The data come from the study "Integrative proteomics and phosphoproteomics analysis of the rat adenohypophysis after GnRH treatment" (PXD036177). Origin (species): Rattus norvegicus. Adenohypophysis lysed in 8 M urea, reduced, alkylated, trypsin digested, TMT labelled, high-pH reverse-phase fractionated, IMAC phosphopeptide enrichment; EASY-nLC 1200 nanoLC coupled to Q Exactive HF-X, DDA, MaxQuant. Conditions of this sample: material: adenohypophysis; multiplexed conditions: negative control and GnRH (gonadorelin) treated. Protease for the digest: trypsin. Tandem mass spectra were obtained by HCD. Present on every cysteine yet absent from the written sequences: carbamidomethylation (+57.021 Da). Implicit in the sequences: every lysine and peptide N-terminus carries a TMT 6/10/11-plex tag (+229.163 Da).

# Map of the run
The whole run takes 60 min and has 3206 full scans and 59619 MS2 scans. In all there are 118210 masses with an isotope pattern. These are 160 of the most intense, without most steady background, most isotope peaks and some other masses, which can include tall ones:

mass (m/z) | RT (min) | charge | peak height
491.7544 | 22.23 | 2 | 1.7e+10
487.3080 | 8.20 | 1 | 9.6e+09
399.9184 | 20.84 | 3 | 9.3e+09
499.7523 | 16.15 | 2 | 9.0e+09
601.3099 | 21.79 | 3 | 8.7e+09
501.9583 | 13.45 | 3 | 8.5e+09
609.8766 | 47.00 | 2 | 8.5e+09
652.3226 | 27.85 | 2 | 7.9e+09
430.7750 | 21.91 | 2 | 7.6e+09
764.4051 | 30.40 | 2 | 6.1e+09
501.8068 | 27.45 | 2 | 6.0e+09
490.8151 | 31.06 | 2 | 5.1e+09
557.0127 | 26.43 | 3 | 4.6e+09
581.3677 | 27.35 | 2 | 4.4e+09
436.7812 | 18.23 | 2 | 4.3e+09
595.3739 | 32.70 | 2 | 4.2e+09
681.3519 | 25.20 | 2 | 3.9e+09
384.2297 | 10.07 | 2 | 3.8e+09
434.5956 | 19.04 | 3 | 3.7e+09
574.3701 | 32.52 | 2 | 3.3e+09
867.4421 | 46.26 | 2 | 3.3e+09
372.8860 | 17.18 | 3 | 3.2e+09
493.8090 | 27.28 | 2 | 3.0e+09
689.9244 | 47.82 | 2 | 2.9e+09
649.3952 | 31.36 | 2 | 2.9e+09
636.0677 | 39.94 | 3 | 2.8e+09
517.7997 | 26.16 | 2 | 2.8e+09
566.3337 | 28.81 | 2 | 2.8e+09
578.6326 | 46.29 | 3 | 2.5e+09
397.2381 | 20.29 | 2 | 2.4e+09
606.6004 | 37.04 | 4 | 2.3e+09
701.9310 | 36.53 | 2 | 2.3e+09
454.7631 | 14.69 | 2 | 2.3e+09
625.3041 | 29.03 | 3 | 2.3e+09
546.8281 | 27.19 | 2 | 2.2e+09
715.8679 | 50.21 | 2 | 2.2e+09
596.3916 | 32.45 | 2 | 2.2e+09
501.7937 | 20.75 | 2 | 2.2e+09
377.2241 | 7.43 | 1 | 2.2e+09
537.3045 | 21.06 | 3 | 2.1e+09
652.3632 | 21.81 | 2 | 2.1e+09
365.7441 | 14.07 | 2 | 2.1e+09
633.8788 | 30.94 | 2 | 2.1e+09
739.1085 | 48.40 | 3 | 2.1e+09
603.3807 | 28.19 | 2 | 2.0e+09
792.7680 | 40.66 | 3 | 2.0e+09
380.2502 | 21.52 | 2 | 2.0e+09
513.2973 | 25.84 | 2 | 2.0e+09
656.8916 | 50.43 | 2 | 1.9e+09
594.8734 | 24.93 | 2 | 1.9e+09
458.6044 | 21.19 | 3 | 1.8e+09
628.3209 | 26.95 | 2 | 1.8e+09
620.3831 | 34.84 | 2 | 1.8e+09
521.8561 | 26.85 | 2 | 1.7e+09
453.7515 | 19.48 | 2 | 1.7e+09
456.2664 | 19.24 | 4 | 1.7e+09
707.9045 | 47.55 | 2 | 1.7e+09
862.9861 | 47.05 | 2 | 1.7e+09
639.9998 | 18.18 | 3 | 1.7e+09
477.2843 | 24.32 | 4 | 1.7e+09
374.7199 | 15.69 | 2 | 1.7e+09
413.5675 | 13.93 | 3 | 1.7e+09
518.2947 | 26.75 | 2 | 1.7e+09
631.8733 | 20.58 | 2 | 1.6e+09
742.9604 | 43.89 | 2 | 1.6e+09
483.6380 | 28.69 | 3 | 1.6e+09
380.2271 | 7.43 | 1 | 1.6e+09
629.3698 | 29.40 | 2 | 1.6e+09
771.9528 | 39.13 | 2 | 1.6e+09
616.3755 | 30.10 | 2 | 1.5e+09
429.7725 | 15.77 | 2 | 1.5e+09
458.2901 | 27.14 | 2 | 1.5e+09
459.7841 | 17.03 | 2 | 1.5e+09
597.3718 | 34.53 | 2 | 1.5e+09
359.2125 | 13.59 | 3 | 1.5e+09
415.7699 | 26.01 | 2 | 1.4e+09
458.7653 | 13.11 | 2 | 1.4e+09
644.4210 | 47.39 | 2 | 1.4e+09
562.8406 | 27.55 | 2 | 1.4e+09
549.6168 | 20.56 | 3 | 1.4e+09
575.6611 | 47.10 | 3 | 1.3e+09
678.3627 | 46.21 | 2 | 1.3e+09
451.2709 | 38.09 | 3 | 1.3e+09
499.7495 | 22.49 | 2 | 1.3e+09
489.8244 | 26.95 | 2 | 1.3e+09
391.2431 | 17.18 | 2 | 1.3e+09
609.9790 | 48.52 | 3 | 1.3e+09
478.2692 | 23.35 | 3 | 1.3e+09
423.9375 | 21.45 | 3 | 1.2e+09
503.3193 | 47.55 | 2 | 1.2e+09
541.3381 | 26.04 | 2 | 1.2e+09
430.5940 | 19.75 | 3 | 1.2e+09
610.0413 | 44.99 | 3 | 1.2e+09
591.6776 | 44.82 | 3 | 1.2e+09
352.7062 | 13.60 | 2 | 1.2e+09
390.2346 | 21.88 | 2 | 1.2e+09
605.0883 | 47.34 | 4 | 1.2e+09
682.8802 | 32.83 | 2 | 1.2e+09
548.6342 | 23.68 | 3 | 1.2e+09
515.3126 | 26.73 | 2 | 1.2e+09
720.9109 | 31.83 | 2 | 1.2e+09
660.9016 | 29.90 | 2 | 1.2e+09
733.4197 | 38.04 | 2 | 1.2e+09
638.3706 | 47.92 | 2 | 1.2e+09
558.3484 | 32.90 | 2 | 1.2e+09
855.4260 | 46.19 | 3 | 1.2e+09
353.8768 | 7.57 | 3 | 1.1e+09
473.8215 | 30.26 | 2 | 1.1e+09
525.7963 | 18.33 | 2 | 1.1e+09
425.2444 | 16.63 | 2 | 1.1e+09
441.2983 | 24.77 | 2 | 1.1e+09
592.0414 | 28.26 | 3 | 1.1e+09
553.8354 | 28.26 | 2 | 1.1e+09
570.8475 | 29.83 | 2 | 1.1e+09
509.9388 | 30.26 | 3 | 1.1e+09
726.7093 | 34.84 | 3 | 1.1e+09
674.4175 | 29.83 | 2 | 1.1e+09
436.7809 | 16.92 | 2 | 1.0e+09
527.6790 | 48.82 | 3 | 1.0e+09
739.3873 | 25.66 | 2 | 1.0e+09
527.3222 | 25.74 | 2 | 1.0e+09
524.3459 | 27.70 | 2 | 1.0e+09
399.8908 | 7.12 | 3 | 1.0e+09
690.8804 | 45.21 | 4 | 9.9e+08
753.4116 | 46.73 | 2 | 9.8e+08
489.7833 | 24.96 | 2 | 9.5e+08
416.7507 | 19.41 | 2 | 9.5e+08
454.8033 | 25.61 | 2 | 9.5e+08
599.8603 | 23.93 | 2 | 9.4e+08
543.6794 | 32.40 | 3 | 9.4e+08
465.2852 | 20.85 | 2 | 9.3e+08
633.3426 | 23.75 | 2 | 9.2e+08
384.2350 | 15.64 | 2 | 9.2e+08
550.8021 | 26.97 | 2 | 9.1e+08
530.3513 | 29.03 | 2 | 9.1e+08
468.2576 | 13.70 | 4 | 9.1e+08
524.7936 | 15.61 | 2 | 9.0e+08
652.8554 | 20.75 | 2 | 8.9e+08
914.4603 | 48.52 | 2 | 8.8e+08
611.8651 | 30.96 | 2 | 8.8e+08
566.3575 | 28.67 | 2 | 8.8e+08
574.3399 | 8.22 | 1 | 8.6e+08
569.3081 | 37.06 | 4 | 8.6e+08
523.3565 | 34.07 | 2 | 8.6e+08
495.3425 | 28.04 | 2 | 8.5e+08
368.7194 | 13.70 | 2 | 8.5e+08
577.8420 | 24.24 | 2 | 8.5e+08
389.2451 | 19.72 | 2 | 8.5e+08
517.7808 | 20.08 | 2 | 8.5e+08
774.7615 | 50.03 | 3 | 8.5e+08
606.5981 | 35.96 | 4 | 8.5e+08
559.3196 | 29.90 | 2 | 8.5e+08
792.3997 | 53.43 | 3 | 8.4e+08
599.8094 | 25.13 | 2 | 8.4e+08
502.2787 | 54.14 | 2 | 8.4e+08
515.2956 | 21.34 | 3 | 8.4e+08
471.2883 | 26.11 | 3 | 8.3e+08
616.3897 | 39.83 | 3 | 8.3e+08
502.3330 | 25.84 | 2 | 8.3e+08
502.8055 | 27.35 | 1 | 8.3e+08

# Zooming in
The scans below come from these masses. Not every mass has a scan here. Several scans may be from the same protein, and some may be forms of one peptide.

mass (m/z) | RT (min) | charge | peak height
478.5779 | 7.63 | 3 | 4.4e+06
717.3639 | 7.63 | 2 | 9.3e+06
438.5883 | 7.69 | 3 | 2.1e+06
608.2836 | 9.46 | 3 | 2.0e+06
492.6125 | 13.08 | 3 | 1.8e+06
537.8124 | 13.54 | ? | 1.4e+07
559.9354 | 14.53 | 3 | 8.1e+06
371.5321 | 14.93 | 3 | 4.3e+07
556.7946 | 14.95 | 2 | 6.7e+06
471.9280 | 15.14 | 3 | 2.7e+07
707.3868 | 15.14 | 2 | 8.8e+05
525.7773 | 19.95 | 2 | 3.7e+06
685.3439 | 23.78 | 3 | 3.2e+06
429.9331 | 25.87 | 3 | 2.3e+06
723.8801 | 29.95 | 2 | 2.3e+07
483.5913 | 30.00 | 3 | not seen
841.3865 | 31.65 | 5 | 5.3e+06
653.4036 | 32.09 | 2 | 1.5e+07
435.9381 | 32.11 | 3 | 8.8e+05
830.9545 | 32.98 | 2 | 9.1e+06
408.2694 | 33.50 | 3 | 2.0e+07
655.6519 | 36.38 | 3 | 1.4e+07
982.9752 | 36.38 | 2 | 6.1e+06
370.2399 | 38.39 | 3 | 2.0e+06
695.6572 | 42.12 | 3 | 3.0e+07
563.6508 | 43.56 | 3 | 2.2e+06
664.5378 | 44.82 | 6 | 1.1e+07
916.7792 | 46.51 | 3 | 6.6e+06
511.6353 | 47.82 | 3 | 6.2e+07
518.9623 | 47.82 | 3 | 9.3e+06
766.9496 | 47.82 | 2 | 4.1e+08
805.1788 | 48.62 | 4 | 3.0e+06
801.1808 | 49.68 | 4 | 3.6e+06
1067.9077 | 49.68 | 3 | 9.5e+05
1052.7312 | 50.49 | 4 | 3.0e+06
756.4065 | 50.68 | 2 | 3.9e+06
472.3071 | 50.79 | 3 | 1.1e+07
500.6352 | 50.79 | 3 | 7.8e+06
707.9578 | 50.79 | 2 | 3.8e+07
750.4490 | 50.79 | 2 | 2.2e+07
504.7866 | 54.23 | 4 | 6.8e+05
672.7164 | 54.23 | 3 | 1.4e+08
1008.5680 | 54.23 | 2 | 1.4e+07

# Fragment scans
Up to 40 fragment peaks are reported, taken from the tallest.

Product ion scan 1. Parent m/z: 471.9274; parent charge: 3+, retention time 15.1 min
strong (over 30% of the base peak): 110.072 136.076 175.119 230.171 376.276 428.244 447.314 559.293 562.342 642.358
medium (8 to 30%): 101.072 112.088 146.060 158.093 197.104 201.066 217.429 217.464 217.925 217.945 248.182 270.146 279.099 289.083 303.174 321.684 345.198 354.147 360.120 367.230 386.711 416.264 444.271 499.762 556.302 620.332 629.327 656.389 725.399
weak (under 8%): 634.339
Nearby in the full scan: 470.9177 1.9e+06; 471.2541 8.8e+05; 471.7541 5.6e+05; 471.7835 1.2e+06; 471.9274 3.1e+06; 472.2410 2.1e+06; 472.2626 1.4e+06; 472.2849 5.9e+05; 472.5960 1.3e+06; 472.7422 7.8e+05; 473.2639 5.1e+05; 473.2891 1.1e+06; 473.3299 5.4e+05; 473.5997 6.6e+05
Candidate: DVDGRPEIQR
Probability correct: 0.99
Assignments: [(428.24, "y7++"), (559.29, "b3"), (175.12, "y1"), (642.36, "y5"), (230.17, "tag ion"), (386.71, "b5++"), (345.20, "b1"), (444.27, "b2"), (499.76, "b7++"), (112.09, "R-NH3 immonium"), (416.26, "y3"), (321.68, "y5++"), (556.30, "b8++"), (620.33, "b9++"), (303.17, "y2"), (101.07, "Q immonium"), (158.09, "y1-NH3")]

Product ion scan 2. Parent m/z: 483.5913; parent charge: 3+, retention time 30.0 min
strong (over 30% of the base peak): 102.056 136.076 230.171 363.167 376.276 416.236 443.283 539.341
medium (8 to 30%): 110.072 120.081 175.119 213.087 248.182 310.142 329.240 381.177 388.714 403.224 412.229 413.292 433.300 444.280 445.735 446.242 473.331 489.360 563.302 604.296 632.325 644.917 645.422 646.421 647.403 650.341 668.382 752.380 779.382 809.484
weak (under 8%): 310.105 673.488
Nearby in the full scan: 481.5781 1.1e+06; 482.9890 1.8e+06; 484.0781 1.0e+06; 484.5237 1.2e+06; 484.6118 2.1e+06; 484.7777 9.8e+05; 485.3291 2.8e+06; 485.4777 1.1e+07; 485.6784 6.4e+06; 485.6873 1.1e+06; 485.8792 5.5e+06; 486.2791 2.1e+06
Candidate: ADFSEEYK with an M+2 precursor
Probability correct: 0.99
Assignments: [(376.28, "y1"), (230.17, "tag ion"), (136.08, "Y immonium"), (102.06, "E immonium"), (539.34, "y2"), (416.24, "b2"), (120.08, "F immonium"), (563.30, "b3"), (650.34, "b4"), (668.38, "y3"), (632.33, "b4-H2O"), (779.38, "b5")]

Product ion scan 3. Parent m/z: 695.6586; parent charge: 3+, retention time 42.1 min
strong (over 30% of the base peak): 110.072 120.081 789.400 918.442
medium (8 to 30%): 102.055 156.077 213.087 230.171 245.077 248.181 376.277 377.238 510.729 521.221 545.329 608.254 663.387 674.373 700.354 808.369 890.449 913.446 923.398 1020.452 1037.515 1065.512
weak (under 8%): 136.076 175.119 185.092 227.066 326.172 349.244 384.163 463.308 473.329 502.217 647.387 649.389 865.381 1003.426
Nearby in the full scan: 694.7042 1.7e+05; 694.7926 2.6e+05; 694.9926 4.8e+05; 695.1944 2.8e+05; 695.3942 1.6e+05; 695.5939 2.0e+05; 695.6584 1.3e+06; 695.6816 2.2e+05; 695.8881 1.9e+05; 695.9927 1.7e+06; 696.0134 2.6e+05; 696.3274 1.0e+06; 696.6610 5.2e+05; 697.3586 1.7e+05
Candidate: FPAEDEFPDLSSHNNH
Probability correct: 0.99
Assignments: [(120.08, "F immonium"), (918.44, "b6"), (789.40, "b5"), (110.07, "H immonium"), (1020.45, "y9"), (377.24, "b1"), (102.06, "E immonium"), (213.09, "int(PD)"), (510.73, "y9++"), (674.37, "b4"), (545.33, "b3"), (230.17, "tag ion"), (245.08, "int(ED)"), (1065.51, "b7"), (156.08, "y1"), (890.45, "a6"), (808.37, "y7"), (923.40, "y8"), (608.25, "y5"), (521.22, "y4"), (1037.52, "a7"), (384.16, "y3"), (1003.43, "y9-NH3"), (185.09, "int(PD-CO)"), (502.22, "y9-NH3++"), (326.17, "int(PDL)"), (349.24, "a1"), (227.07, "int(ED-H2O)")]

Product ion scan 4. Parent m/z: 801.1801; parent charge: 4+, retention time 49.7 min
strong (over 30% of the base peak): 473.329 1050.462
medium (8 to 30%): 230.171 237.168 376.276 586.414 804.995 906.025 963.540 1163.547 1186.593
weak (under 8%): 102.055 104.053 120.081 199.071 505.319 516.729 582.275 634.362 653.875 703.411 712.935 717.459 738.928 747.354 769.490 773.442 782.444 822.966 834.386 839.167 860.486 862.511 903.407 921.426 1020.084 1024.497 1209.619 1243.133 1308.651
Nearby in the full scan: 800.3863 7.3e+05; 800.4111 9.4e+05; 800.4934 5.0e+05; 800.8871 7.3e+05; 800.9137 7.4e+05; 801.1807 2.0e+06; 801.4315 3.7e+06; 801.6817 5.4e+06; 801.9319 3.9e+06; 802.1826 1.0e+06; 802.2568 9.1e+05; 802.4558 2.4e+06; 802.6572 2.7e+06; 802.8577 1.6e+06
Candidate: ICEDSSELLDSDALNRPLNIMIPK
Probability correct: 0.99
Assignments: [(473.33, "y2"), (1050.46, "b7"), (376.28, "y1"), (963.54, "y15++"), (1163.55, "b8"), (237.17, "y2++"), (1186.59, "b19++"), (230.17, "tag ion"), (586.41, "y3"), (906.03, "y14++"), (805.00, "y12++"), (1308.65, "b21++"), (102.06, "E immonium"), (1024.50, "b16++"), (717.46, "y4"), (747.35, "b4"), (834.39, "b5"), (1243.13, "b20++"), (921.43, "b6"), (712.94, "y10++"), (1020.08, "y16++"), (903.41, "b6-H2O"), (862.51, "y13++"), (104.05, "M immonium")]

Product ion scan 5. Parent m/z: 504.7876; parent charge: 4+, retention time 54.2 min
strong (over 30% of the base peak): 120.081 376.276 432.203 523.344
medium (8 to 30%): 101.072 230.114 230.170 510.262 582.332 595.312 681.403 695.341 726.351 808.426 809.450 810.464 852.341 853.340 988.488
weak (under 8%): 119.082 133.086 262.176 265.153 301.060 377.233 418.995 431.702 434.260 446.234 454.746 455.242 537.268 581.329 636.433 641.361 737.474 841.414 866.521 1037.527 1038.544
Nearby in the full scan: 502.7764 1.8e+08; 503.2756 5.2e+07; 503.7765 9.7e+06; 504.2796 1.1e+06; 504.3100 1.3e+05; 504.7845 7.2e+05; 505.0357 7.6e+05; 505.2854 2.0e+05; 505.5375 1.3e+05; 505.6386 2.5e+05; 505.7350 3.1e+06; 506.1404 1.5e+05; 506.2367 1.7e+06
Candidate: FCTGLTQIETLFK
Probability correct: 0.99
Assignments: [(523.34, "y2"), (376.28, "y1"), (120.08, "F immonium"), (695.34, "b4"), (230.17, "tag ion"), (808.43, "b5"), (230.11, "int(TQ)"), (681.40, "y10-NH3++"), (101.07, "Q immonium"), (1037.53, "b7"), (737.47, "y4"), (636.43, "y3"), (377.23, "b1"), (537.27, "b2"), (262.18, "y2++"), (866.52, "y5")]

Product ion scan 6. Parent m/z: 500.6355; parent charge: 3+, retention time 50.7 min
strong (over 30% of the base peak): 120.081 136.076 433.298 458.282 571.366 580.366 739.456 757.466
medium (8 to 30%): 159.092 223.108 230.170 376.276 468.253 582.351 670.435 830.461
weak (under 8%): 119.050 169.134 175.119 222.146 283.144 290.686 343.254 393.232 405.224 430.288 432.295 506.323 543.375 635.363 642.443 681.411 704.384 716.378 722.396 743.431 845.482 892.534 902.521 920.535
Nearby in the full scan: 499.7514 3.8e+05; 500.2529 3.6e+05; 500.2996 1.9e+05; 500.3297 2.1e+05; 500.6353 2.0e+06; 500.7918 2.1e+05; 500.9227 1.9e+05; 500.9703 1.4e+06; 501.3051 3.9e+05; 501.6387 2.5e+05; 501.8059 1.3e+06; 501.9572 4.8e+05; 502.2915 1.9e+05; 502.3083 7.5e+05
Candidate: LDLVSYFGK
Probability correct: 0.99
Assignments: [(433.30, "y2"), (136.08, "Y immonium"), (120.08, "F immonium"), (580.37, "y3"), (571.37, "b3"), (739.46, "b5-H2O"), (458.28, "b2"), (757.47, "b5"), (670.44, "b4"), (376.28, "y1"), (230.17, "tag ion"), (830.46, "y5"), (290.69, "y3++"), (743.43, "y4"), (902.52, "b6-H2O"), (920.54, "b6"), (430.29, "a2"), (642.44, "a4"), (892.53, "a6"), (343.25, "b1"), (543.38, "a3")]

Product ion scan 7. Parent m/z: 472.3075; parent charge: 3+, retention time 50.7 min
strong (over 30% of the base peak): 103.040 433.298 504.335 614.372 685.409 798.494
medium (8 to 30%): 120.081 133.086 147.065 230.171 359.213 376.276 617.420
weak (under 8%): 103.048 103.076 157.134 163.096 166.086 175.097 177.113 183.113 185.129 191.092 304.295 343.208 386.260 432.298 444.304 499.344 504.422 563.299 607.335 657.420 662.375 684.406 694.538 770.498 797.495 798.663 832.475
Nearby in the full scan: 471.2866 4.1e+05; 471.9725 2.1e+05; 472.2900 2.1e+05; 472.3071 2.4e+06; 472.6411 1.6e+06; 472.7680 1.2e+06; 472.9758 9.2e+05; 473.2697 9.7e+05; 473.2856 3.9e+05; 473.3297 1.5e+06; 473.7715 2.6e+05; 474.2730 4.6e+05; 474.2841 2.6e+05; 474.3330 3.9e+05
Candidate: GVLDALLAGK
Probability correct: 0.90
Assignments: [(504.34, "y3"), (685.41, "b5"), (433.30, "y2"), (798.49, "b6"), (614.37, "b4"), (617.42, "y4"), (376.28, "y1"), (230.17, "tag ion"), (770.50, "a6"), (157.13, "int(AL-CO)"), (386.26, "b2"), (185.13, "int(AL)"), (499.34, "b3")]

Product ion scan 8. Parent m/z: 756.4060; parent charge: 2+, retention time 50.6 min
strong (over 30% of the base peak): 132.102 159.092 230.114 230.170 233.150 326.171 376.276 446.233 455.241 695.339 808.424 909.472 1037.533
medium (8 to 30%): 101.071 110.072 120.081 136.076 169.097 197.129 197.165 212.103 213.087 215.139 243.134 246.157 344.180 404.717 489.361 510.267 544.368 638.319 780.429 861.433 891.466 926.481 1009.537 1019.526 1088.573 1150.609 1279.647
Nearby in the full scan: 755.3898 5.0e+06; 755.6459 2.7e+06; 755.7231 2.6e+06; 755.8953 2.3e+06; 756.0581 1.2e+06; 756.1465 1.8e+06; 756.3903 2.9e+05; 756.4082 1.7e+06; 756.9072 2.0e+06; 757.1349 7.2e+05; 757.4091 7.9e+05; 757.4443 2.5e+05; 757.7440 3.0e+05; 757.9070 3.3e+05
Against scan 5, this peptide measures about 504.32 Da lighter. The peaks in common include scan 5's b4, b5 and b7. Shifted by that mass: scan 5's y4 to 233.15 (y2 here).
Candidate: FCTGLTQIETL
Probability correct: 0.99
Assignments: [(1037.53, "b7"), (808.42, "b5"), (695.34, "b4"), (233.15, "y2"), (909.47, "b6"), (230.11, "int(TQ)"), (230.17, "tag ion"), (132.10, "y1"), (101.07, "Q immonium"), (1150.61, "b8"), (215.14, "y2-H2O"), (120.08, "F immonium"), (243.13, "int(IE)"), (344.18, "y3-H2O"), (1019.53, "b7-H2O"), (891.47, "b6-H2O"), (780.43, "a5"), (1279.65, "b9"), (638.32, "b3"), (1009.54, "a7"), (212.10, "int(TQ-H2O)")]

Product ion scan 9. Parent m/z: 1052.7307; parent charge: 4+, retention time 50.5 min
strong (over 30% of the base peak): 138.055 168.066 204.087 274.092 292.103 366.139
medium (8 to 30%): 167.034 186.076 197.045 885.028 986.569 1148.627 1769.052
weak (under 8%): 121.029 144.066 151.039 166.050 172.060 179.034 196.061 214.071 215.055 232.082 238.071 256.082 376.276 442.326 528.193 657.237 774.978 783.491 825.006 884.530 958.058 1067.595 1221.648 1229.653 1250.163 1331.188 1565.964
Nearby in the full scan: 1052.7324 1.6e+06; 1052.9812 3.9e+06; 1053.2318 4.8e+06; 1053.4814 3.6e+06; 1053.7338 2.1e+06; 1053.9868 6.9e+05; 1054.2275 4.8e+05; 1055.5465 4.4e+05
Candidate: VLTLAN(HexNAc4Hex5Fuc1NeuAc3)FTTK
Probability correct: 0.90
Assignments: [(274.09, "ox NeuAc-H2O"), (204.09, "ox HexNAc"), (138.06, "ox HexNAc fragment"), (168.07, "ox HexNAc-2H2O"), (292.10, "ox NeuAc"), (366.14, "ox HexHexNAc"), (885.03, "Y1++"), (186.08, "ox HexNAc-H2O"), (1148.63, "Y4++"), (1769.05, "Y1"), (986.57, "Y2++"), (1067.60, "Y3++"), (1229.65, "Y5++"), (657.24, "ox HexHexNAcNeuAc"), (958.06, "Y1+Fuc++"), (528.19, "ox Hex2HexNAc"), (783.49, "Y0++"), (144.07, "ox HexNAc fragment"), (1565.96, "Y0"), (376.28, "y1"), (442.33, "b2")]

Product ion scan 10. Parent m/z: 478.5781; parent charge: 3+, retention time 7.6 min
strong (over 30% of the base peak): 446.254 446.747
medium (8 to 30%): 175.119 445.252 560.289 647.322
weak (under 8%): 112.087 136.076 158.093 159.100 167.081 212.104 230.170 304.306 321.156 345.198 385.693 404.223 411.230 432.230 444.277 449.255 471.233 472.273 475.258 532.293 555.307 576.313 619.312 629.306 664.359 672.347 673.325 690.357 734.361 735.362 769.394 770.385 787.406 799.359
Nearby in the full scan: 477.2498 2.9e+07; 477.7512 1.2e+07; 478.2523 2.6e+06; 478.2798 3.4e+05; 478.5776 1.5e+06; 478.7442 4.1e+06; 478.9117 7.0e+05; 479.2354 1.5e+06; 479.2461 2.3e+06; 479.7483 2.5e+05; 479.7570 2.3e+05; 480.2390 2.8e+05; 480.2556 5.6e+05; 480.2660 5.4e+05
Candidate: DSQSPNTATQR
Probability correct: 0.99
Assignments: [(175.12, "y1"), (560.29, "b3"), (647.32, "b4"), (690.36, "y6"), (576.31, "y5"), (475.26, "y4"), (230.17, "tag ion"), (787.41, "y7"), (404.22, "y3"), (158.09, "y1-NH3"), (432.23, "b2"), (532.29, "a3"), (112.09, "R-NH3 immonium"), (345.20, "b1"), (629.31, "b4-H2O"), (770.39, "y7-NH3"), (672.35, "y6-H2O"), (385.69, "y7-NH3++"), (769.39, "y7-H2O"), (673.33, "y6-NH3")]

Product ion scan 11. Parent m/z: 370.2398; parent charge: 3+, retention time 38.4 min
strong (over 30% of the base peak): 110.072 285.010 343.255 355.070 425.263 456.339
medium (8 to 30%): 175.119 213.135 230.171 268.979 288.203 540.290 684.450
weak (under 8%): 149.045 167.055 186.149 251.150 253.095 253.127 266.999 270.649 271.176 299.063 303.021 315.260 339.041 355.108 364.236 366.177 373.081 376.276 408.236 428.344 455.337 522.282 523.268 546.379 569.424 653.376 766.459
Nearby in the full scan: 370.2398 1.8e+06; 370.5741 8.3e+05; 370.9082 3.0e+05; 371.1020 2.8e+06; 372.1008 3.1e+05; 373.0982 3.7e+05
Candidate: LLLDHLR
Probability correct: 0.35
Next best: ILLDHIR (0.30); LLLDHIR (0.30)
Assignments, taking the likeliest candidate: [(456.34, "b2"), (343.26, "b1"), (110.07, "H immonium"), (425.26, "y3"), (288.20, "y2"), (540.29, "y4"), (175.12, "y1"), (213.14, "y3++"), (684.45, "b4"), (230.17, "tag ion"), (569.42, "b3"), (315.26, "a1"), (428.34, "a2"), (253.10, "int(DH)"), (653.38, "y5"), (364.24, "precursor-H2O+++"), (522.28, "y4-H2O"), (270.65, "y4++"), (523.27, "y4-NH3"), (366.18, "int(LDH)"), (251.15, "int(HL)"), (408.24, "y3-NH3"), (271.18, "y2-NH3"), (766.46, "y6")]

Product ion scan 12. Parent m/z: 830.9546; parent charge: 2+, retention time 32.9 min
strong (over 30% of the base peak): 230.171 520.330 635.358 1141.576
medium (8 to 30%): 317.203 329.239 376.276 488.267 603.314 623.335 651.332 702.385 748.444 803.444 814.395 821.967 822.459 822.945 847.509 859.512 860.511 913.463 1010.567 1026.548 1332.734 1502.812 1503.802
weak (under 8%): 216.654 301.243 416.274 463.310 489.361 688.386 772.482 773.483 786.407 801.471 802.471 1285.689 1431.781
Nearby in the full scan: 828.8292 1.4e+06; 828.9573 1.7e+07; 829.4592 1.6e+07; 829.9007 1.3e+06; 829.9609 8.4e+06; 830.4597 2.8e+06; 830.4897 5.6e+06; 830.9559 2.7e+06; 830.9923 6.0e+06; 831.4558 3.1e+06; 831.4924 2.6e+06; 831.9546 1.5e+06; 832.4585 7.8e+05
Candidate: SGNYYVIN(deam)GSK
Probability correct: 0.99
Assignments: [(520.33, "y3"), (230.17, "tag ion"), (635.36, "y4"), (1141.58, "b8"), (376.28, "y1"), (913.46, "b6"), (814.40, "b5"), (1026.55, "b7"), (748.44, "y5"), (651.33, "b4"), (488.27, "b3"), (847.51, "y6"), (623.34, "a4"), (1010.57, "y7"), (317.20, "b1"), (463.31, "y2")]

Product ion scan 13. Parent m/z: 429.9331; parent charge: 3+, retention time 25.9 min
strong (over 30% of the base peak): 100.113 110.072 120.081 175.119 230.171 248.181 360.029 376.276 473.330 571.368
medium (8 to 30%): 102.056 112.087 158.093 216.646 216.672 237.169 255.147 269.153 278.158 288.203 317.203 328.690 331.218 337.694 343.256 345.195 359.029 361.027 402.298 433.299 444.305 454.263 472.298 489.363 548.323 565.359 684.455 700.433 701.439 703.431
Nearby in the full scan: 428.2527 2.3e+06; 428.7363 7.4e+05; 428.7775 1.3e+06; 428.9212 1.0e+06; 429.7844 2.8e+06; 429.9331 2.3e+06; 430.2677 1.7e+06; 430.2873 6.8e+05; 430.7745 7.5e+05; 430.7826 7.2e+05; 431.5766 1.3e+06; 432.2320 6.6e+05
Candidate: SHTFLPK
Probability correct: 0.95
Assignments: [(230.17, "tag ion"), (376.28, "y1"), (110.07, "H immonium"), (473.33, "y2"), (120.08, "F immonium"), (317.20, "b1"), (269.15, "b3-H2O++"), (278.16, "b3++"), (237.17, "y2++"), (454.26, "b2")]

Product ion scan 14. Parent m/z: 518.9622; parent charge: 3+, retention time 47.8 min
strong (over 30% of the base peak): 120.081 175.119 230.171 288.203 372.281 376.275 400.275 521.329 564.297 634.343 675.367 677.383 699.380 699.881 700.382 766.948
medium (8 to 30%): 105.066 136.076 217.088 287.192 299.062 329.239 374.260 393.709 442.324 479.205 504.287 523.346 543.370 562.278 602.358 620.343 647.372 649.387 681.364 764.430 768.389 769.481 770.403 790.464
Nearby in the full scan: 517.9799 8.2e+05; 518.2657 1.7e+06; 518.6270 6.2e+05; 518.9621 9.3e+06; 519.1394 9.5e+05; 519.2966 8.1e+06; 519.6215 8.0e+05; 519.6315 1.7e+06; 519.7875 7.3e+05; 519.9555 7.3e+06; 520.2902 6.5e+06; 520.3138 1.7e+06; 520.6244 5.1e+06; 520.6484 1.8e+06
Candidate: VLTPELYAELR + a sodium ion in place of a proton (+21.982 Da) (site open)
Probability correct: 0.90
Assignments: [(288.20, "y2"), (175.12, "y1"), (230.17, "tag ion"), (764.43, "y6"), (543.37, "b3"), (329.24, "b1"), (136.08, "Y immonium"), (442.32, "b2")]

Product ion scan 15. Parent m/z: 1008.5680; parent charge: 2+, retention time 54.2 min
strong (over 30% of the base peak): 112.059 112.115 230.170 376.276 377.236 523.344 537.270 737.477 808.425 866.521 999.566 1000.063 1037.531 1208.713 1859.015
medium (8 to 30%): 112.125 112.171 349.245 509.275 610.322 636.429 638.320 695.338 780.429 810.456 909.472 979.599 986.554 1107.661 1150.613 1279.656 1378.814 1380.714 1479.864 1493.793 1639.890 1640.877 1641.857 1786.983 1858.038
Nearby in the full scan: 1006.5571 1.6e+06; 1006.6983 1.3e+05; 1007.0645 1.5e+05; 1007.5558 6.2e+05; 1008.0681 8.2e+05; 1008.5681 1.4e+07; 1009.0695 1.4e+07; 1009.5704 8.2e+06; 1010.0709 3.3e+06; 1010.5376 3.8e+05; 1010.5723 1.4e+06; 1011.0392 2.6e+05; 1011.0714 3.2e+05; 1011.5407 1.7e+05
The same neutral mass as scan 5, in a different charge state and at about the same time. Shared peaks include that scan's b4, b5, b7, y1, y2, y3, y4 and y5.
Candidate: FCTGLTQIETLFK
Probability correct: 0.99
Assignments: [(230.17, "tag ion"), (376.28, "y1"), (523.34, "y2"), (1000.06, "precursor-NH3++"), (377.24, "b1"), (737.48, "y4"), (808.43, "b5"), (866.52, "y5"), (1037.53, "b7"), (1208.71, "y8"), (999.57, "precursor-H2O++"), (537.27, "b2"), (909.47, "b6"), (636.43, "y3"), (1150.61, "b8"), (979.60, "y6"), (1279.66, "b9"), (695.34, "b4"), (638.32, "b3"), (1378.81, "y10"), (1380.71, "b10"), (1107.66, "y7"), (1639.89, "y12"), (349.25, "a1"), (780.43, "a5"), (1479.86, "y11"), (1493.79, "b11"), (509.28, "a2"), (610.32, "a3")]

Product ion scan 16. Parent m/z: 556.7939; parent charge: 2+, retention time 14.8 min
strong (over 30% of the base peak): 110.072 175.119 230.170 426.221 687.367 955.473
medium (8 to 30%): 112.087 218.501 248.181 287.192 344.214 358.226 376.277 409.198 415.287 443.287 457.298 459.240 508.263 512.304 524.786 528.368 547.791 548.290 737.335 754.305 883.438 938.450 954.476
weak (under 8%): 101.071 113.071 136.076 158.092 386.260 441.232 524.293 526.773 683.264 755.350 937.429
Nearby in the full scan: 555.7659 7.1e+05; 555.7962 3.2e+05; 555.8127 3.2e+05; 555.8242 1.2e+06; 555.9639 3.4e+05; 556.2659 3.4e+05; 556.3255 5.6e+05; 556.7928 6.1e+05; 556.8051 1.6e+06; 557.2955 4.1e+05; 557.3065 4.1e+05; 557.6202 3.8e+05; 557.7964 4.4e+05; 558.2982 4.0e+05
Candidate: GVWDHGGR
Probability correct: 0.95
Assignments: [(426.22, "y4"), (687.37, "b4"), (230.17, "tag ion"), (110.07, "H immonium"), (175.12, "y1"), (287.19, "b1"), (112.09, "R-NH3 immonium"), (547.79, "precursor-H2O++"), (409.20, "y4-NH3"), (386.26, "b2"), (158.09, "y1-NH3"), (441.23, "b6++")]

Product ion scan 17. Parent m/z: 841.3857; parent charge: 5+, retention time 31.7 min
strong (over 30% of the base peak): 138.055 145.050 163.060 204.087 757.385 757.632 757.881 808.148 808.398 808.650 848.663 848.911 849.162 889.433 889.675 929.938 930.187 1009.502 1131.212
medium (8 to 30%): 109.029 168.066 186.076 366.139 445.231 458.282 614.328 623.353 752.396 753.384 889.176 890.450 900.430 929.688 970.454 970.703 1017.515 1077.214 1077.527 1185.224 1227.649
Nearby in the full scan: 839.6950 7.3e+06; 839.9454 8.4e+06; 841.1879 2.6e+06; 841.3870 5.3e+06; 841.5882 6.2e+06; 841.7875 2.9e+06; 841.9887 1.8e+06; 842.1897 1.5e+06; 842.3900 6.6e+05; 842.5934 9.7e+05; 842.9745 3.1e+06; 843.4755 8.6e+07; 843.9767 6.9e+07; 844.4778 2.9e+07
Candidate: LDCRHEN(HexNAc2Hex6)NTNLPIQHEFSLTR with an M+1 precursor
Probability correct: 0.90
Assignments: [(848.91, "Y3++++ 13C"), (849.16, "Y3++++ 13C2"), (889.43, "Y4++++ 13C"), (204.09, "ox HexNAc"), (808.40, "Y2++++ 13C"), (1009.50, "Y1+++"), (808.65, "Y2++++ 13C2"), (848.66, "Y3++++"), (757.39, "b4-NH3"), (138.06, "ox HexNAc fragment"), (929.94, "Y5++++ 13C"), (930.19, "Y5++++ 13C2"), (808.15, "Y2++++"), (1131.21, "Y3+++"), (889.18, "Y4++++"), (168.07, "ox HexNAc-2H2O"), (929.69, "Y5++++"), (614.33, "y10++"), (458.28, "b2"), (623.35, "y5"), (1185.22, "Y4+++"), (366.14, "ox HexHexNAc"), (752.40, "y6"), (445.23, "y7++"), (186.08, "ox HexNAc-H2O"), (1227.65, "y10"), (1017.52, "y8")]

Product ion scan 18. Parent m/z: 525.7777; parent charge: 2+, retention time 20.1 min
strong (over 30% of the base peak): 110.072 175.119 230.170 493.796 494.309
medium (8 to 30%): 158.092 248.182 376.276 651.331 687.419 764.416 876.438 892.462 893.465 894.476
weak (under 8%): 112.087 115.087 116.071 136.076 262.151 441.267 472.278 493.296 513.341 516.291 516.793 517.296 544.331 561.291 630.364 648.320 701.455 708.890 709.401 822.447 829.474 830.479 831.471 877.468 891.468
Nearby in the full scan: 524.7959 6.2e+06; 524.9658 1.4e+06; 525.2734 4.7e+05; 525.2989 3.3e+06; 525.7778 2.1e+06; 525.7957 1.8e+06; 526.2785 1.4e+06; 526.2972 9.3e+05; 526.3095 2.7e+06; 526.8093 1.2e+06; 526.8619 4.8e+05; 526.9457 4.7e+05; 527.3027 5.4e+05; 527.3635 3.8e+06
Candidate: MAESVER
Probability correct: 0.45
Next best: MEASIDR (0.15)
Assignments, taking the likeliest candidate: [(175.12, "y1"), (230.17, "tag ion"), (158.09, "y1-NH3"), (876.44, "b6"), (112.09, "R-NH3 immonium"), (648.32, "b4"), (561.29, "b3")]

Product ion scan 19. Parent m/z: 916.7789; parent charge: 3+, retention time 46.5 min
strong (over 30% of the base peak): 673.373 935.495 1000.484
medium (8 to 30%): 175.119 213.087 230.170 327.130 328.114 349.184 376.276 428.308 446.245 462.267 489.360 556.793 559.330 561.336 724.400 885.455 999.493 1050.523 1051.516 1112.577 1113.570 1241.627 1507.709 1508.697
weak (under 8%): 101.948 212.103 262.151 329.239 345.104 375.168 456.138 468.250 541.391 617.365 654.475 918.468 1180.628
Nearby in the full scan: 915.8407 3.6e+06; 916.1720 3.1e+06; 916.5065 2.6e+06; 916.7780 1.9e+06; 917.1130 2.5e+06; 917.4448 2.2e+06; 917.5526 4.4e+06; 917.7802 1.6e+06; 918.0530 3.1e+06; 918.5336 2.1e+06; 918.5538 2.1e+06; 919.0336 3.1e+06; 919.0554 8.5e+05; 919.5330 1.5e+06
Candidate: TDLNPDNLQ(deam)GGDDLDPNYVLSSR
Probability correct: 0.60
Next best: TDLNPDN(deam)LQGGDDLDPNYVLSSR (0.35)
Assignments, taking the likeliest candidate: [(673.37, "b4"), (935.50, "y8"), (462.27, "y4"), (349.18, "y3"), (885.46, "b6"), (999.49, "b7"), (561.34, "y5"), (559.33, "b3"), (1050.52, "y9"), (327.13, "int(NPD)"), (446.25, "b2"), (213.09, "int(PD)"), (230.17, "tag ion"), (1241.63, "b9"), (724.40, "y6"), (175.12, "y1"), (1112.58, "b8"), (1507.71, "y14"), (212.10, "int(NP)"), (262.15, "y2"), (345.10, "int(GGDD)"), (375.17, "int(PNY)"), (468.25, "y8++"), (918.47, "y8-NH3")]

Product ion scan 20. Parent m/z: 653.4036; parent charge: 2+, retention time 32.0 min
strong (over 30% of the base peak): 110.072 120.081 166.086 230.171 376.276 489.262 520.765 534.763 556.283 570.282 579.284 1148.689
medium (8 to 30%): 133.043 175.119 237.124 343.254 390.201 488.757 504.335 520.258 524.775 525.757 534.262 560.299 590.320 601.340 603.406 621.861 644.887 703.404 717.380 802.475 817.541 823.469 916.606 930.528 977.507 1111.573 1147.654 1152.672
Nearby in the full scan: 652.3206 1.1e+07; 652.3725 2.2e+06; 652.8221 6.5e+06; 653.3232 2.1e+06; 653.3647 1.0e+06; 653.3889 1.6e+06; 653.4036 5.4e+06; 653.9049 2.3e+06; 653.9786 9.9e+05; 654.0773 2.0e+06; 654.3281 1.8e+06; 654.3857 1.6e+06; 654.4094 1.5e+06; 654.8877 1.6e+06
Candidate: CVTLVQK
Probability correct: 0.99
Assignments: [(230.17, "tag ion"), (376.28, "y1"), (489.26, "b2"), (390.20, "b1"), (133.04, "C(cam) immonium"), (504.34, "y2"), (802.48, "b5"), (817.54, "y5"), (703.40, "b4"), (603.41, "y3"), (590.32, "b3"), (916.61, "y6"), (644.89, "precursor-NH3++"), (930.53, "b6")]

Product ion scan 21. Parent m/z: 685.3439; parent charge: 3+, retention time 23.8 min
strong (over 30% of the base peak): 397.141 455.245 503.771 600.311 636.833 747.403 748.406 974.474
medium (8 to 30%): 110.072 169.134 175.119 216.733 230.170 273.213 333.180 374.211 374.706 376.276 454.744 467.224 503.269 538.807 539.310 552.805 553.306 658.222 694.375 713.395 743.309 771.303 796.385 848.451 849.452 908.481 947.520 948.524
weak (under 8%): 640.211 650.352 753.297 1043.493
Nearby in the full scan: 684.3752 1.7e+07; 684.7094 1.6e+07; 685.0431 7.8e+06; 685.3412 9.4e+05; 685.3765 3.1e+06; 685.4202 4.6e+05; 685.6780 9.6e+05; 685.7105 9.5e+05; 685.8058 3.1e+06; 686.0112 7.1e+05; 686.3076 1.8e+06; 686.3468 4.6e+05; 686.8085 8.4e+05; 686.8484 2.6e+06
Candidate: W(diox)ANYHLENAGCTK
Probability correct: 0.35
Assignments: [(747.40, "y5-H2O"), (230.17, "tag ion"), (374.21, "y5-H2O++"), (110.07, "H immonium"), (796.39, "b4"), (694.38, "y4"), (467.22, "b5++"), (376.28, "y1")]

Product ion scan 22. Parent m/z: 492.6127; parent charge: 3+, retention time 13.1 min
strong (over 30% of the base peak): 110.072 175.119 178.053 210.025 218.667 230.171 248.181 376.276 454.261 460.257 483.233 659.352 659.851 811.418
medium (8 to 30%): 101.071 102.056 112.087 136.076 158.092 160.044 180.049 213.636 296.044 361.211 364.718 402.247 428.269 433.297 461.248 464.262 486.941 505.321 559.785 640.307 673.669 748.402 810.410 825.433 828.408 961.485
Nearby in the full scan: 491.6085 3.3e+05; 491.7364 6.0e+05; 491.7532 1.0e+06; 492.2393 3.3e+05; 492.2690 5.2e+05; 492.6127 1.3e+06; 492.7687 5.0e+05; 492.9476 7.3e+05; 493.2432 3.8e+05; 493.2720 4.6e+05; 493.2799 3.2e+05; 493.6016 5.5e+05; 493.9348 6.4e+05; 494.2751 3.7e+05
Candidate: NIRDNEEK
Probability correct: 0.50
Assignments: [(230.17, "tag ion"), (376.28, "y1"), (102.06, "E immonium"), (505.32, "y2"), (364.72, "b4++"), (112.09, "R-NH3 immonium"), (748.40, "y4"), (486.94, "precursor-NH3+++"), (825.43, "b5-NH3")]

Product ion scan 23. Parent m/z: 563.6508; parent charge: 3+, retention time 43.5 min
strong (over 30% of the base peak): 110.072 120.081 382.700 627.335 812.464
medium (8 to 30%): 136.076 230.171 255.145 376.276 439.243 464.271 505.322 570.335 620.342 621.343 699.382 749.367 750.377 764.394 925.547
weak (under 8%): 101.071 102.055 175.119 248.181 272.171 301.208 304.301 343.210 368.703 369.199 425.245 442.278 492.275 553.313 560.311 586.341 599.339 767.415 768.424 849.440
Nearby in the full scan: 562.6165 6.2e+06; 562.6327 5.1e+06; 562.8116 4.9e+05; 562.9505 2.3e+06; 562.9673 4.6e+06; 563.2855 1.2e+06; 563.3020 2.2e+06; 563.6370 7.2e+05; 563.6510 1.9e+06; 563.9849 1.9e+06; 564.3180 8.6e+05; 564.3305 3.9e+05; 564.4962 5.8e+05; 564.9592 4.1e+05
Candidate: AYYHLLEQVAPR
Probability correct: 0.99
Assignments: [(110.07, "H immonium"), (627.34, "b3"), (382.70, "b4++"), (812.46, "y7"), (699.38, "y6"), (230.17, "tag ion"), (464.27, "b2"), (925.55, "y8"), (570.34, "y5"), (764.39, "b4"), (136.08, "Y immonium"), (439.24, "b5++"), (255.15, "y2-NH3"), (175.12, "y1"), (102.06, "E immonium"), (599.34, "a3"), (442.28, "y4"), (343.21, "y3"), (560.31, "b7++"), (272.17, "y2"), (101.07, "Q immonium"), (553.31, "y5-NH3"), (301.21, "b1")]

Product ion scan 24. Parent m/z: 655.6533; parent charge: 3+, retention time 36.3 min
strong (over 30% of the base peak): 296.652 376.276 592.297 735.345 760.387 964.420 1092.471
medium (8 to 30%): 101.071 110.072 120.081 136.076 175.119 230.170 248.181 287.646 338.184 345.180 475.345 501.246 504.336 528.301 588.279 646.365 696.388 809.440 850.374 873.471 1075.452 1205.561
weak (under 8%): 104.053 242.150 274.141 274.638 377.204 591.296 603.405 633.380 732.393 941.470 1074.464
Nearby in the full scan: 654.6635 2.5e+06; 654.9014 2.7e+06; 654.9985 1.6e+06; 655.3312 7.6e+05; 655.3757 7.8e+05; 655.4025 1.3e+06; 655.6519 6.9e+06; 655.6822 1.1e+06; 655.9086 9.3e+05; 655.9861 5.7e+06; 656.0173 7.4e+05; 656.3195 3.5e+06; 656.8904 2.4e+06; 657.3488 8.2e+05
Candidate: M(ox)TNPAIQNDFSYYR
Probability correct: 0.99
Assignments: [(592.30, "b3"), (760.39, "b5"), (964.42, "y7"), (735.35, "y5"), (1092.47, "y8"), (1205.56, "y9"), (230.17, "tag ion"), (1075.45, "y8-NH3"), (136.08, "Y immonium"), (175.12, "y1"), (696.39, "b5-CH4SO"), (850.37, "y6"), (588.28, "y4"), (528.30, "b3-CH4SO"), (101.07, "Q immonium"), (873.47, "b6"), (120.08, "F immonium"), (501.25, "y3"), (338.18, "y2"), (1074.46, "y8-H2O"), (377.20, "b1"), (104.05, "M immonium"), (732.39, "a5"), (242.15, "int(IQ)")]

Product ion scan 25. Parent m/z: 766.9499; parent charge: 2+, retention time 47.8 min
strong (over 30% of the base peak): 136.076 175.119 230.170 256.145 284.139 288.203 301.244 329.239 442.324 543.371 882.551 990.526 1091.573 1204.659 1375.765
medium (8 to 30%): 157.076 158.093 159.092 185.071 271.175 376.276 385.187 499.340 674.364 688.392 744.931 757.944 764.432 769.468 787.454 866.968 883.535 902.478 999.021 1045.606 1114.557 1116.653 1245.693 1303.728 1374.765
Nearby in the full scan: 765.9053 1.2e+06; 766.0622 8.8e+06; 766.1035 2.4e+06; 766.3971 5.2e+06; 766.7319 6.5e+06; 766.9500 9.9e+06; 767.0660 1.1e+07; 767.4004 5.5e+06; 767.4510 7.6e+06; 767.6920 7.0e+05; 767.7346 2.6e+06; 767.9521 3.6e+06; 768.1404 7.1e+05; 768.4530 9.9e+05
Against scan 14, the neutral mass is about 21.98 Da lighter. Recurring here: scan 14's b1, b2, b3, y1, y2 and y6.
Candidate: VLTPELYAELR
Probability correct: 0.99
Assignments: [(288.20, "y2"), (230.17, "tag ion"), (329.24, "b1"), (175.12, "y1"), (543.37, "b3"), (990.53, "y8"), (1204.66, "y10"), (442.32, "b2"), (301.24, "a1"), (136.08, "Y immonium"), (1091.57, "y9"), (882.55, "b6"), (769.47, "b5"), (1245.69, "b9"), (764.43, "y6"), (271.18, "y2-NH3"), (158.09, "y1-NH3"), (1045.61, "b7"), (1116.65, "b8"), (757.94, "precursor-H2O++")]

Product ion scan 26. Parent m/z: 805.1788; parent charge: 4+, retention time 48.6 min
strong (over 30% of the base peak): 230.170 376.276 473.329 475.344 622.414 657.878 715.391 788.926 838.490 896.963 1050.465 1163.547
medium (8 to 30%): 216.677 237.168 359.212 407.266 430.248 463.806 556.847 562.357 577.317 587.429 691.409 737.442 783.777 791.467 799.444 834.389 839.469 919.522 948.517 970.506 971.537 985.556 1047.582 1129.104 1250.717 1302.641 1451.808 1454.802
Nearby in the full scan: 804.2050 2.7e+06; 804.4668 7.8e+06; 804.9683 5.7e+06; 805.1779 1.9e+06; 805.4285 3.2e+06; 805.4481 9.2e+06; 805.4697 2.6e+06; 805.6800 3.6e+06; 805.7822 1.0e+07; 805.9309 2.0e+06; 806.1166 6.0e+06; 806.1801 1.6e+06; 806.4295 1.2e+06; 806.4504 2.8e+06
Relative to scan 4, the neutral mass is about 15.99 Da heavier. Recurring here: scan 4's b5, b7, b8, y1, y2 and y2++. Shifted by that mass, divided by the ion's charge: that scan's y15++ to 971.54.
Candidate: ICEDSSELLDSDALNRPLNIM(ox)IPK
Probability correct: 0.90
Assignments: [(376.28, "y1"), (473.33, "y2"), (230.17, "tag ion"), (1050.47, "b7"), (1163.55, "b8"), (971.54, "y15++"), (834.39, "b5"), (237.17, "y2++")]

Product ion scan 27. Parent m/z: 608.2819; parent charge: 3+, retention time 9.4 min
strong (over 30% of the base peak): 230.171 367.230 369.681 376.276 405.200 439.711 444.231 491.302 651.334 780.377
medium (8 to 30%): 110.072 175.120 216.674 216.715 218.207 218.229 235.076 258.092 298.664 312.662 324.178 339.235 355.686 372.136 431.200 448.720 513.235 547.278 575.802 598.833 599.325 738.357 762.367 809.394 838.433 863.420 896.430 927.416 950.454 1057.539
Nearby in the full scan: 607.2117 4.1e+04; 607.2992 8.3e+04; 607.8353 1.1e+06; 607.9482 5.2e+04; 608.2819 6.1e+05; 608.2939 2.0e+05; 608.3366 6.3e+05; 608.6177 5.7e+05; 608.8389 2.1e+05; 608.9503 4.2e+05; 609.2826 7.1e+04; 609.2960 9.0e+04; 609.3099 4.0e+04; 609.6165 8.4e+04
Candidate: HPCNASM(ox)ECDK
Probability correct: 0.99
Assignments: [(367.23, "b1"), (651.33, "y3"), (376.28, "y1"), (491.30, "y2"), (780.38, "y4"), (230.17, "tag ion"), (369.68, "b4++"), (405.20, "b5++"), (439.71, "b6-H2O++"), (809.39, "b5"), (448.72, "b6++"), (738.36, "b4"), (762.37, "y4-H2O"), (896.43, "b6"), (372.14, "int(PCN)"), (339.24, "a1"), (863.42, "y5-CH4SO"), (312.66, "b3++"), (927.42, "y5"), (235.08, "int(SM(ox))"), (110.07, "H immonium"), (258.09, "int(PC)")]

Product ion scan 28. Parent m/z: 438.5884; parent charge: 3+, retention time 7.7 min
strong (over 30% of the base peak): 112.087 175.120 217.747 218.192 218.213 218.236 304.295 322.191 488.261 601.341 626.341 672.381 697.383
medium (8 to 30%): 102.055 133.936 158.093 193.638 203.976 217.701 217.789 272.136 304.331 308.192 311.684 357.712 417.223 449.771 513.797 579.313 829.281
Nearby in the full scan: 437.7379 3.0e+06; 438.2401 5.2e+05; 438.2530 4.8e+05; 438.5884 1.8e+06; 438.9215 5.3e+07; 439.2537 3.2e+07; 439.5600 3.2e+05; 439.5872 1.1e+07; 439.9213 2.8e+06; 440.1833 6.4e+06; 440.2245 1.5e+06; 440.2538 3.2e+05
Candidate: unassigned

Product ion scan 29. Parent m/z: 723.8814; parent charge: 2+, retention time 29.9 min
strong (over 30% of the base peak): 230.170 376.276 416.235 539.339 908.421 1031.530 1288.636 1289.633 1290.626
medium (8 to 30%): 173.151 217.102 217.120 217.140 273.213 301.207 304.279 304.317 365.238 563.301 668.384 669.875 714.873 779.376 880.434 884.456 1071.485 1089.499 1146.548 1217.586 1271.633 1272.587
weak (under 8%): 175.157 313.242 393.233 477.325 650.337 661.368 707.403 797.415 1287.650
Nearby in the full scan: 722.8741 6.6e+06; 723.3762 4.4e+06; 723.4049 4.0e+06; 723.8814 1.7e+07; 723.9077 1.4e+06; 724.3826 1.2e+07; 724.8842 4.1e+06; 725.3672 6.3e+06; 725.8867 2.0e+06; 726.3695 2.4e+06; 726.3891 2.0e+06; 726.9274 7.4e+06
Candidate: ADFSEEYK
Probability correct: 0.99
Assignments: [(230.17, "tag ion"), (416.24, "b2"), (376.28, "y1"), (908.42, "b6"), (539.34, "y2"), (1031.53, "y6"), (779.38, "b5"), (301.21, "b1"), (714.87, "precursor-H2O++"), (884.46, "y5"), (563.30, "b3"), (668.38, "y3"), (273.21, "a1"), (1071.49, "b7"), (1146.55, "y7"), (650.34, "b4"), (797.42, "y4")]

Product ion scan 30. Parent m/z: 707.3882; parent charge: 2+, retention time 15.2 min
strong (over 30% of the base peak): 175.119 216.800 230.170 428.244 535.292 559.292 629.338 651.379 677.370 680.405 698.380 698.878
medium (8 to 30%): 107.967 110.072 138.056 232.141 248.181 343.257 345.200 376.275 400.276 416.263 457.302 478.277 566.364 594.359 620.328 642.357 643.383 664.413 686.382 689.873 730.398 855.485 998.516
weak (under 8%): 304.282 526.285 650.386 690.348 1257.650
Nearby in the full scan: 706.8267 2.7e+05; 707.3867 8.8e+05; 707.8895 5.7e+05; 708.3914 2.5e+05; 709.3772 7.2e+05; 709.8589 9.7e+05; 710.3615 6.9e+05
The same neutral mass as scan 1, in a different charge state and at about the same time. Recurring here: scan 1's b1, b3, b9++, y1, y3, y5 and y7++.
Candidate: DVDGRPEIQR
Probability correct: 0.90
Assignments: [(698.88, "precursor-NH3++"), (698.38, "precursor-H2O++"), (559.29, "b3"), (175.12, "y1"), (535.29, "y9++"), (428.24, "y7++"), (230.17, "tag ion"), (855.49, "y7"), (642.36, "y5"), (416.26, "y3"), (345.20, "b1"), (620.33, "b9++"), (998.52, "b7"), (526.29, "y9-H2O++")]

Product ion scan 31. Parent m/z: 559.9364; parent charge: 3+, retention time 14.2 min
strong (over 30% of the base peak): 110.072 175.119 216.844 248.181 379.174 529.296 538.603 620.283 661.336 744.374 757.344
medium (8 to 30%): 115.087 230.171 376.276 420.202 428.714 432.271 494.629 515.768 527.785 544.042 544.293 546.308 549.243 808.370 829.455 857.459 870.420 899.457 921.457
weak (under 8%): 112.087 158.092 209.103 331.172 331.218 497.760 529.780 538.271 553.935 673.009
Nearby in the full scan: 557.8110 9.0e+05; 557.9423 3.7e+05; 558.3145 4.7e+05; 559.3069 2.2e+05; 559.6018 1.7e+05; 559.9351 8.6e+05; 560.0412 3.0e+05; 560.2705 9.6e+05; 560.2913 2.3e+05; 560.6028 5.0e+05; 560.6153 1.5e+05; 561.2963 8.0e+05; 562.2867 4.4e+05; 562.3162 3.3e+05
Candidate: TTNDM(ox)IHAENMR
Probability correct: 0.99
Assignments: [(110.07, "H immonium"), (620.28, "y5"), (661.34, "b4"), (757.34, "y6"), (379.17, "y6++"), (538.60, "precursor-CH4SO+++"), (175.12, "y1"), (744.37, "b5-CH4SO"), (857.46, "b6-CH4SO"), (230.17, "tag ion"), (549.24, "y4"), (808.37, "b5"), (420.20, "y3"), (921.46, "b6"), (432.27, "b2"), (546.31, "b3"), (870.42, "y7"), (112.09, "R-NH3 immonium"), (209.10, "int(HA)"), (331.22, "b1"), (553.94, "precursor-H2O+++"), (158.09, "y1-NH3")]

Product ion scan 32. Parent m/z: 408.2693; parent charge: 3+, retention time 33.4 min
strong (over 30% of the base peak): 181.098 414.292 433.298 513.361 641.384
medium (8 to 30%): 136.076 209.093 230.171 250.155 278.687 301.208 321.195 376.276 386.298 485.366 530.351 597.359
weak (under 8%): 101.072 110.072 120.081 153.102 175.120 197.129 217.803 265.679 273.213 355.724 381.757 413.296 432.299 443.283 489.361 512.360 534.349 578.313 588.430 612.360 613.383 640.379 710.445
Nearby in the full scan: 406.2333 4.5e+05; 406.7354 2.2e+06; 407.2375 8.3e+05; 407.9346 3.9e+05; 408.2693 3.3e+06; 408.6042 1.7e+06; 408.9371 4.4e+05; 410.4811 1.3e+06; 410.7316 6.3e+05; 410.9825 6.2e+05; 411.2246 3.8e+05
Candidate: ALVPT(-h2o)PGK
Probability correct: 0.90
Assignments: [(414.29, "b2"), (433.30, "y2"), (513.36, "b3"), (181.10, "int(PT(-h2o))"), (301.21, "b1"), (376.28, "y1"), (230.17, "tag ion"), (485.37, "a3"), (530.35, "y3"), (386.30, "a2"), (710.45, "y5"), (273.21, "a1"), (265.68, "y3++"), (355.72, "y5++"), (153.10, "int(PT(-h2o)-CO)"), (197.13, "int(VP)"), (613.38, "y4")]

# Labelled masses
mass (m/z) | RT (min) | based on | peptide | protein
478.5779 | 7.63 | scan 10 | DSQSPNTATQR | Tnpo2
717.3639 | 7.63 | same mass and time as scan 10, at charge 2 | DSQSPNTATQR | Tnpo2
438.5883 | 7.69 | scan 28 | unlabelled | -
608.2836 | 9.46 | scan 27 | HPCNASM(ox)ECDK | Zfp330
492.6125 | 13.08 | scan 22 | NIRDNEEK (uncertain) | Tnpo2, if the peptide is right
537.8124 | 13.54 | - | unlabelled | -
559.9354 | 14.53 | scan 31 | TTNDM(ox)IHAENMR | Msn
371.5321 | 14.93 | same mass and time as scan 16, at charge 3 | GVWDHGGR | Zfp330
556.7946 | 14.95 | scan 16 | GVWDHGGR | Zfp330
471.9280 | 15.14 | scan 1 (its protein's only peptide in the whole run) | DVDGRPEIQR | Cmtm4 (rests on one peptide)
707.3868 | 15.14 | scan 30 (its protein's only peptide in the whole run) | DVDGRPEIQR | Cmtm4 (rests on one peptide)
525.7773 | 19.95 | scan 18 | MAESVER (only a guess) | -
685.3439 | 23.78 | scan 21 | W(diox)ANYHLENAGCTK (only a guess) | Lcp1, if the peptide is right
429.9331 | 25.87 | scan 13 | SHTFLPK | Cnp
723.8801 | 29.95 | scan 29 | ADFSEEYK | Cnp
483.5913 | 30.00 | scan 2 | ADFSEEYK with an M+2 precursor | Cnp
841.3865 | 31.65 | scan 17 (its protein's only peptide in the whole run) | LDCRHEN(HexNAc2Hex6)NTNLPIQHEFSLTR with an M+1 precursor | Thy1 (rests on one peptide)
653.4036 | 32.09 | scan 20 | CVTLVQK | Tnpo2
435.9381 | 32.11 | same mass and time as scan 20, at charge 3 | CVTLVQK | Tnpo2
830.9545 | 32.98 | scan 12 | SGNYYVIN(deam)GSK | Acadsb
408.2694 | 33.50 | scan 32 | ALVPT(-h2o)PGK | Ncl
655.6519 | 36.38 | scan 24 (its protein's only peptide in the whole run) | M(ox)TNPAIQNDFSYYR | Cyrib (rests on one peptide)
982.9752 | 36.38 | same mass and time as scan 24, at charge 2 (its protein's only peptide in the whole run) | M(ox)TNPAIQNDFSYYR | Cyrib (rests on one peptide)
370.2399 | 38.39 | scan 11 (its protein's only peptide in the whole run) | LLLDHLR (I or L uncertain) | Syde1 (rests on one peptide)
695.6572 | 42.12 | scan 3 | FPAEDEFPDLSSHNNH | Ckb
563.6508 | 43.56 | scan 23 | AYYHLLEQVAPR | Lcp1
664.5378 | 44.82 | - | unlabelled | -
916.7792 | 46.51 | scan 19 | TDLNPDNLQ(deam)GGDDLDPNYVLSSR (site uncertain) | Ckb
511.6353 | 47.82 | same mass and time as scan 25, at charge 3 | VLTPELYAELR | Ckb
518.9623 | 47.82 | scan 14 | VLTPELYAELR with a sodium ion in place of a proton (+21.982 Da); the site is not settled | Ckb
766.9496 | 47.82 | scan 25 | VLTPELYAELR | Ckb
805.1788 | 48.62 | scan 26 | ICEDSSELLDSDALNRPLNIM(ox)IPK | Tnpo2
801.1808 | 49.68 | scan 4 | ICEDSSELLDSDALNRPLNIMIPK | Tnpo2
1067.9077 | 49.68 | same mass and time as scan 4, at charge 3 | ICEDSSELLDSDALNRPLNIMIPK | Tnpo2
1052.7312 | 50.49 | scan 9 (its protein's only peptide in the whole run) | VLTLAN(HexNAc4Hex5Fuc1NeuAc3)FTTK | Thy1 (rests on one peptide)
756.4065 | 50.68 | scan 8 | FCTGLTQIETL | Ckb
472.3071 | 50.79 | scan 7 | GVLDALLAGK | Map1s
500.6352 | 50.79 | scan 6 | LDLVSYFGK | Cnp
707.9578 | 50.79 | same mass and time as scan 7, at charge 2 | GVLDALLAGK | Map1s
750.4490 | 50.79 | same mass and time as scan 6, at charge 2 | LDLVSYFGK | Cnp
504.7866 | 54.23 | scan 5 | FCTGLTQIETLFK | Ckb
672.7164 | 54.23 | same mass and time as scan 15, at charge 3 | FCTGLTQIETLFK | Ckb
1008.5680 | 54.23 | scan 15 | FCTGLTQIETLFK | Ckb

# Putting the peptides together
- Scans 2, 6, 13 and 29: 3 peptides of 2',3'-cyclic-nucleotide 3'-phosphodiesterase (Cnp, P13233). These scans cover residues 9-15, 94-101 and 235-243 of its 420 residues.
- Scans 3, 5, 8, 14, 15, 19 and 25: 5 peptides of Creatine kinase B-type (Ckb, P07335). These scans cover residues 14-29, 33-43, 108-130 and 253-265 of its 381 residues.
- Scans 4, 10, 20 and 26: 3 peptides of Transportin 2 (Tnpo2, D3ZER6). These scans cover residues 19-29, 153-176 and 609-615 of its 913 residues. Scan 22 may belong here too.
- Scans 9 and 17: 2 peptides of Thy-1 membrane glycoprotein (Thy1, P01830). These scans cover residues 36-56 and 88-97 of its 161 residues.
- Scans 16 and 27: 2 peptides of Zinc finger protein 330 (Zfp330, D3ZSN4). These scans cover residues 101-111 and 202-209 of its 384 residues.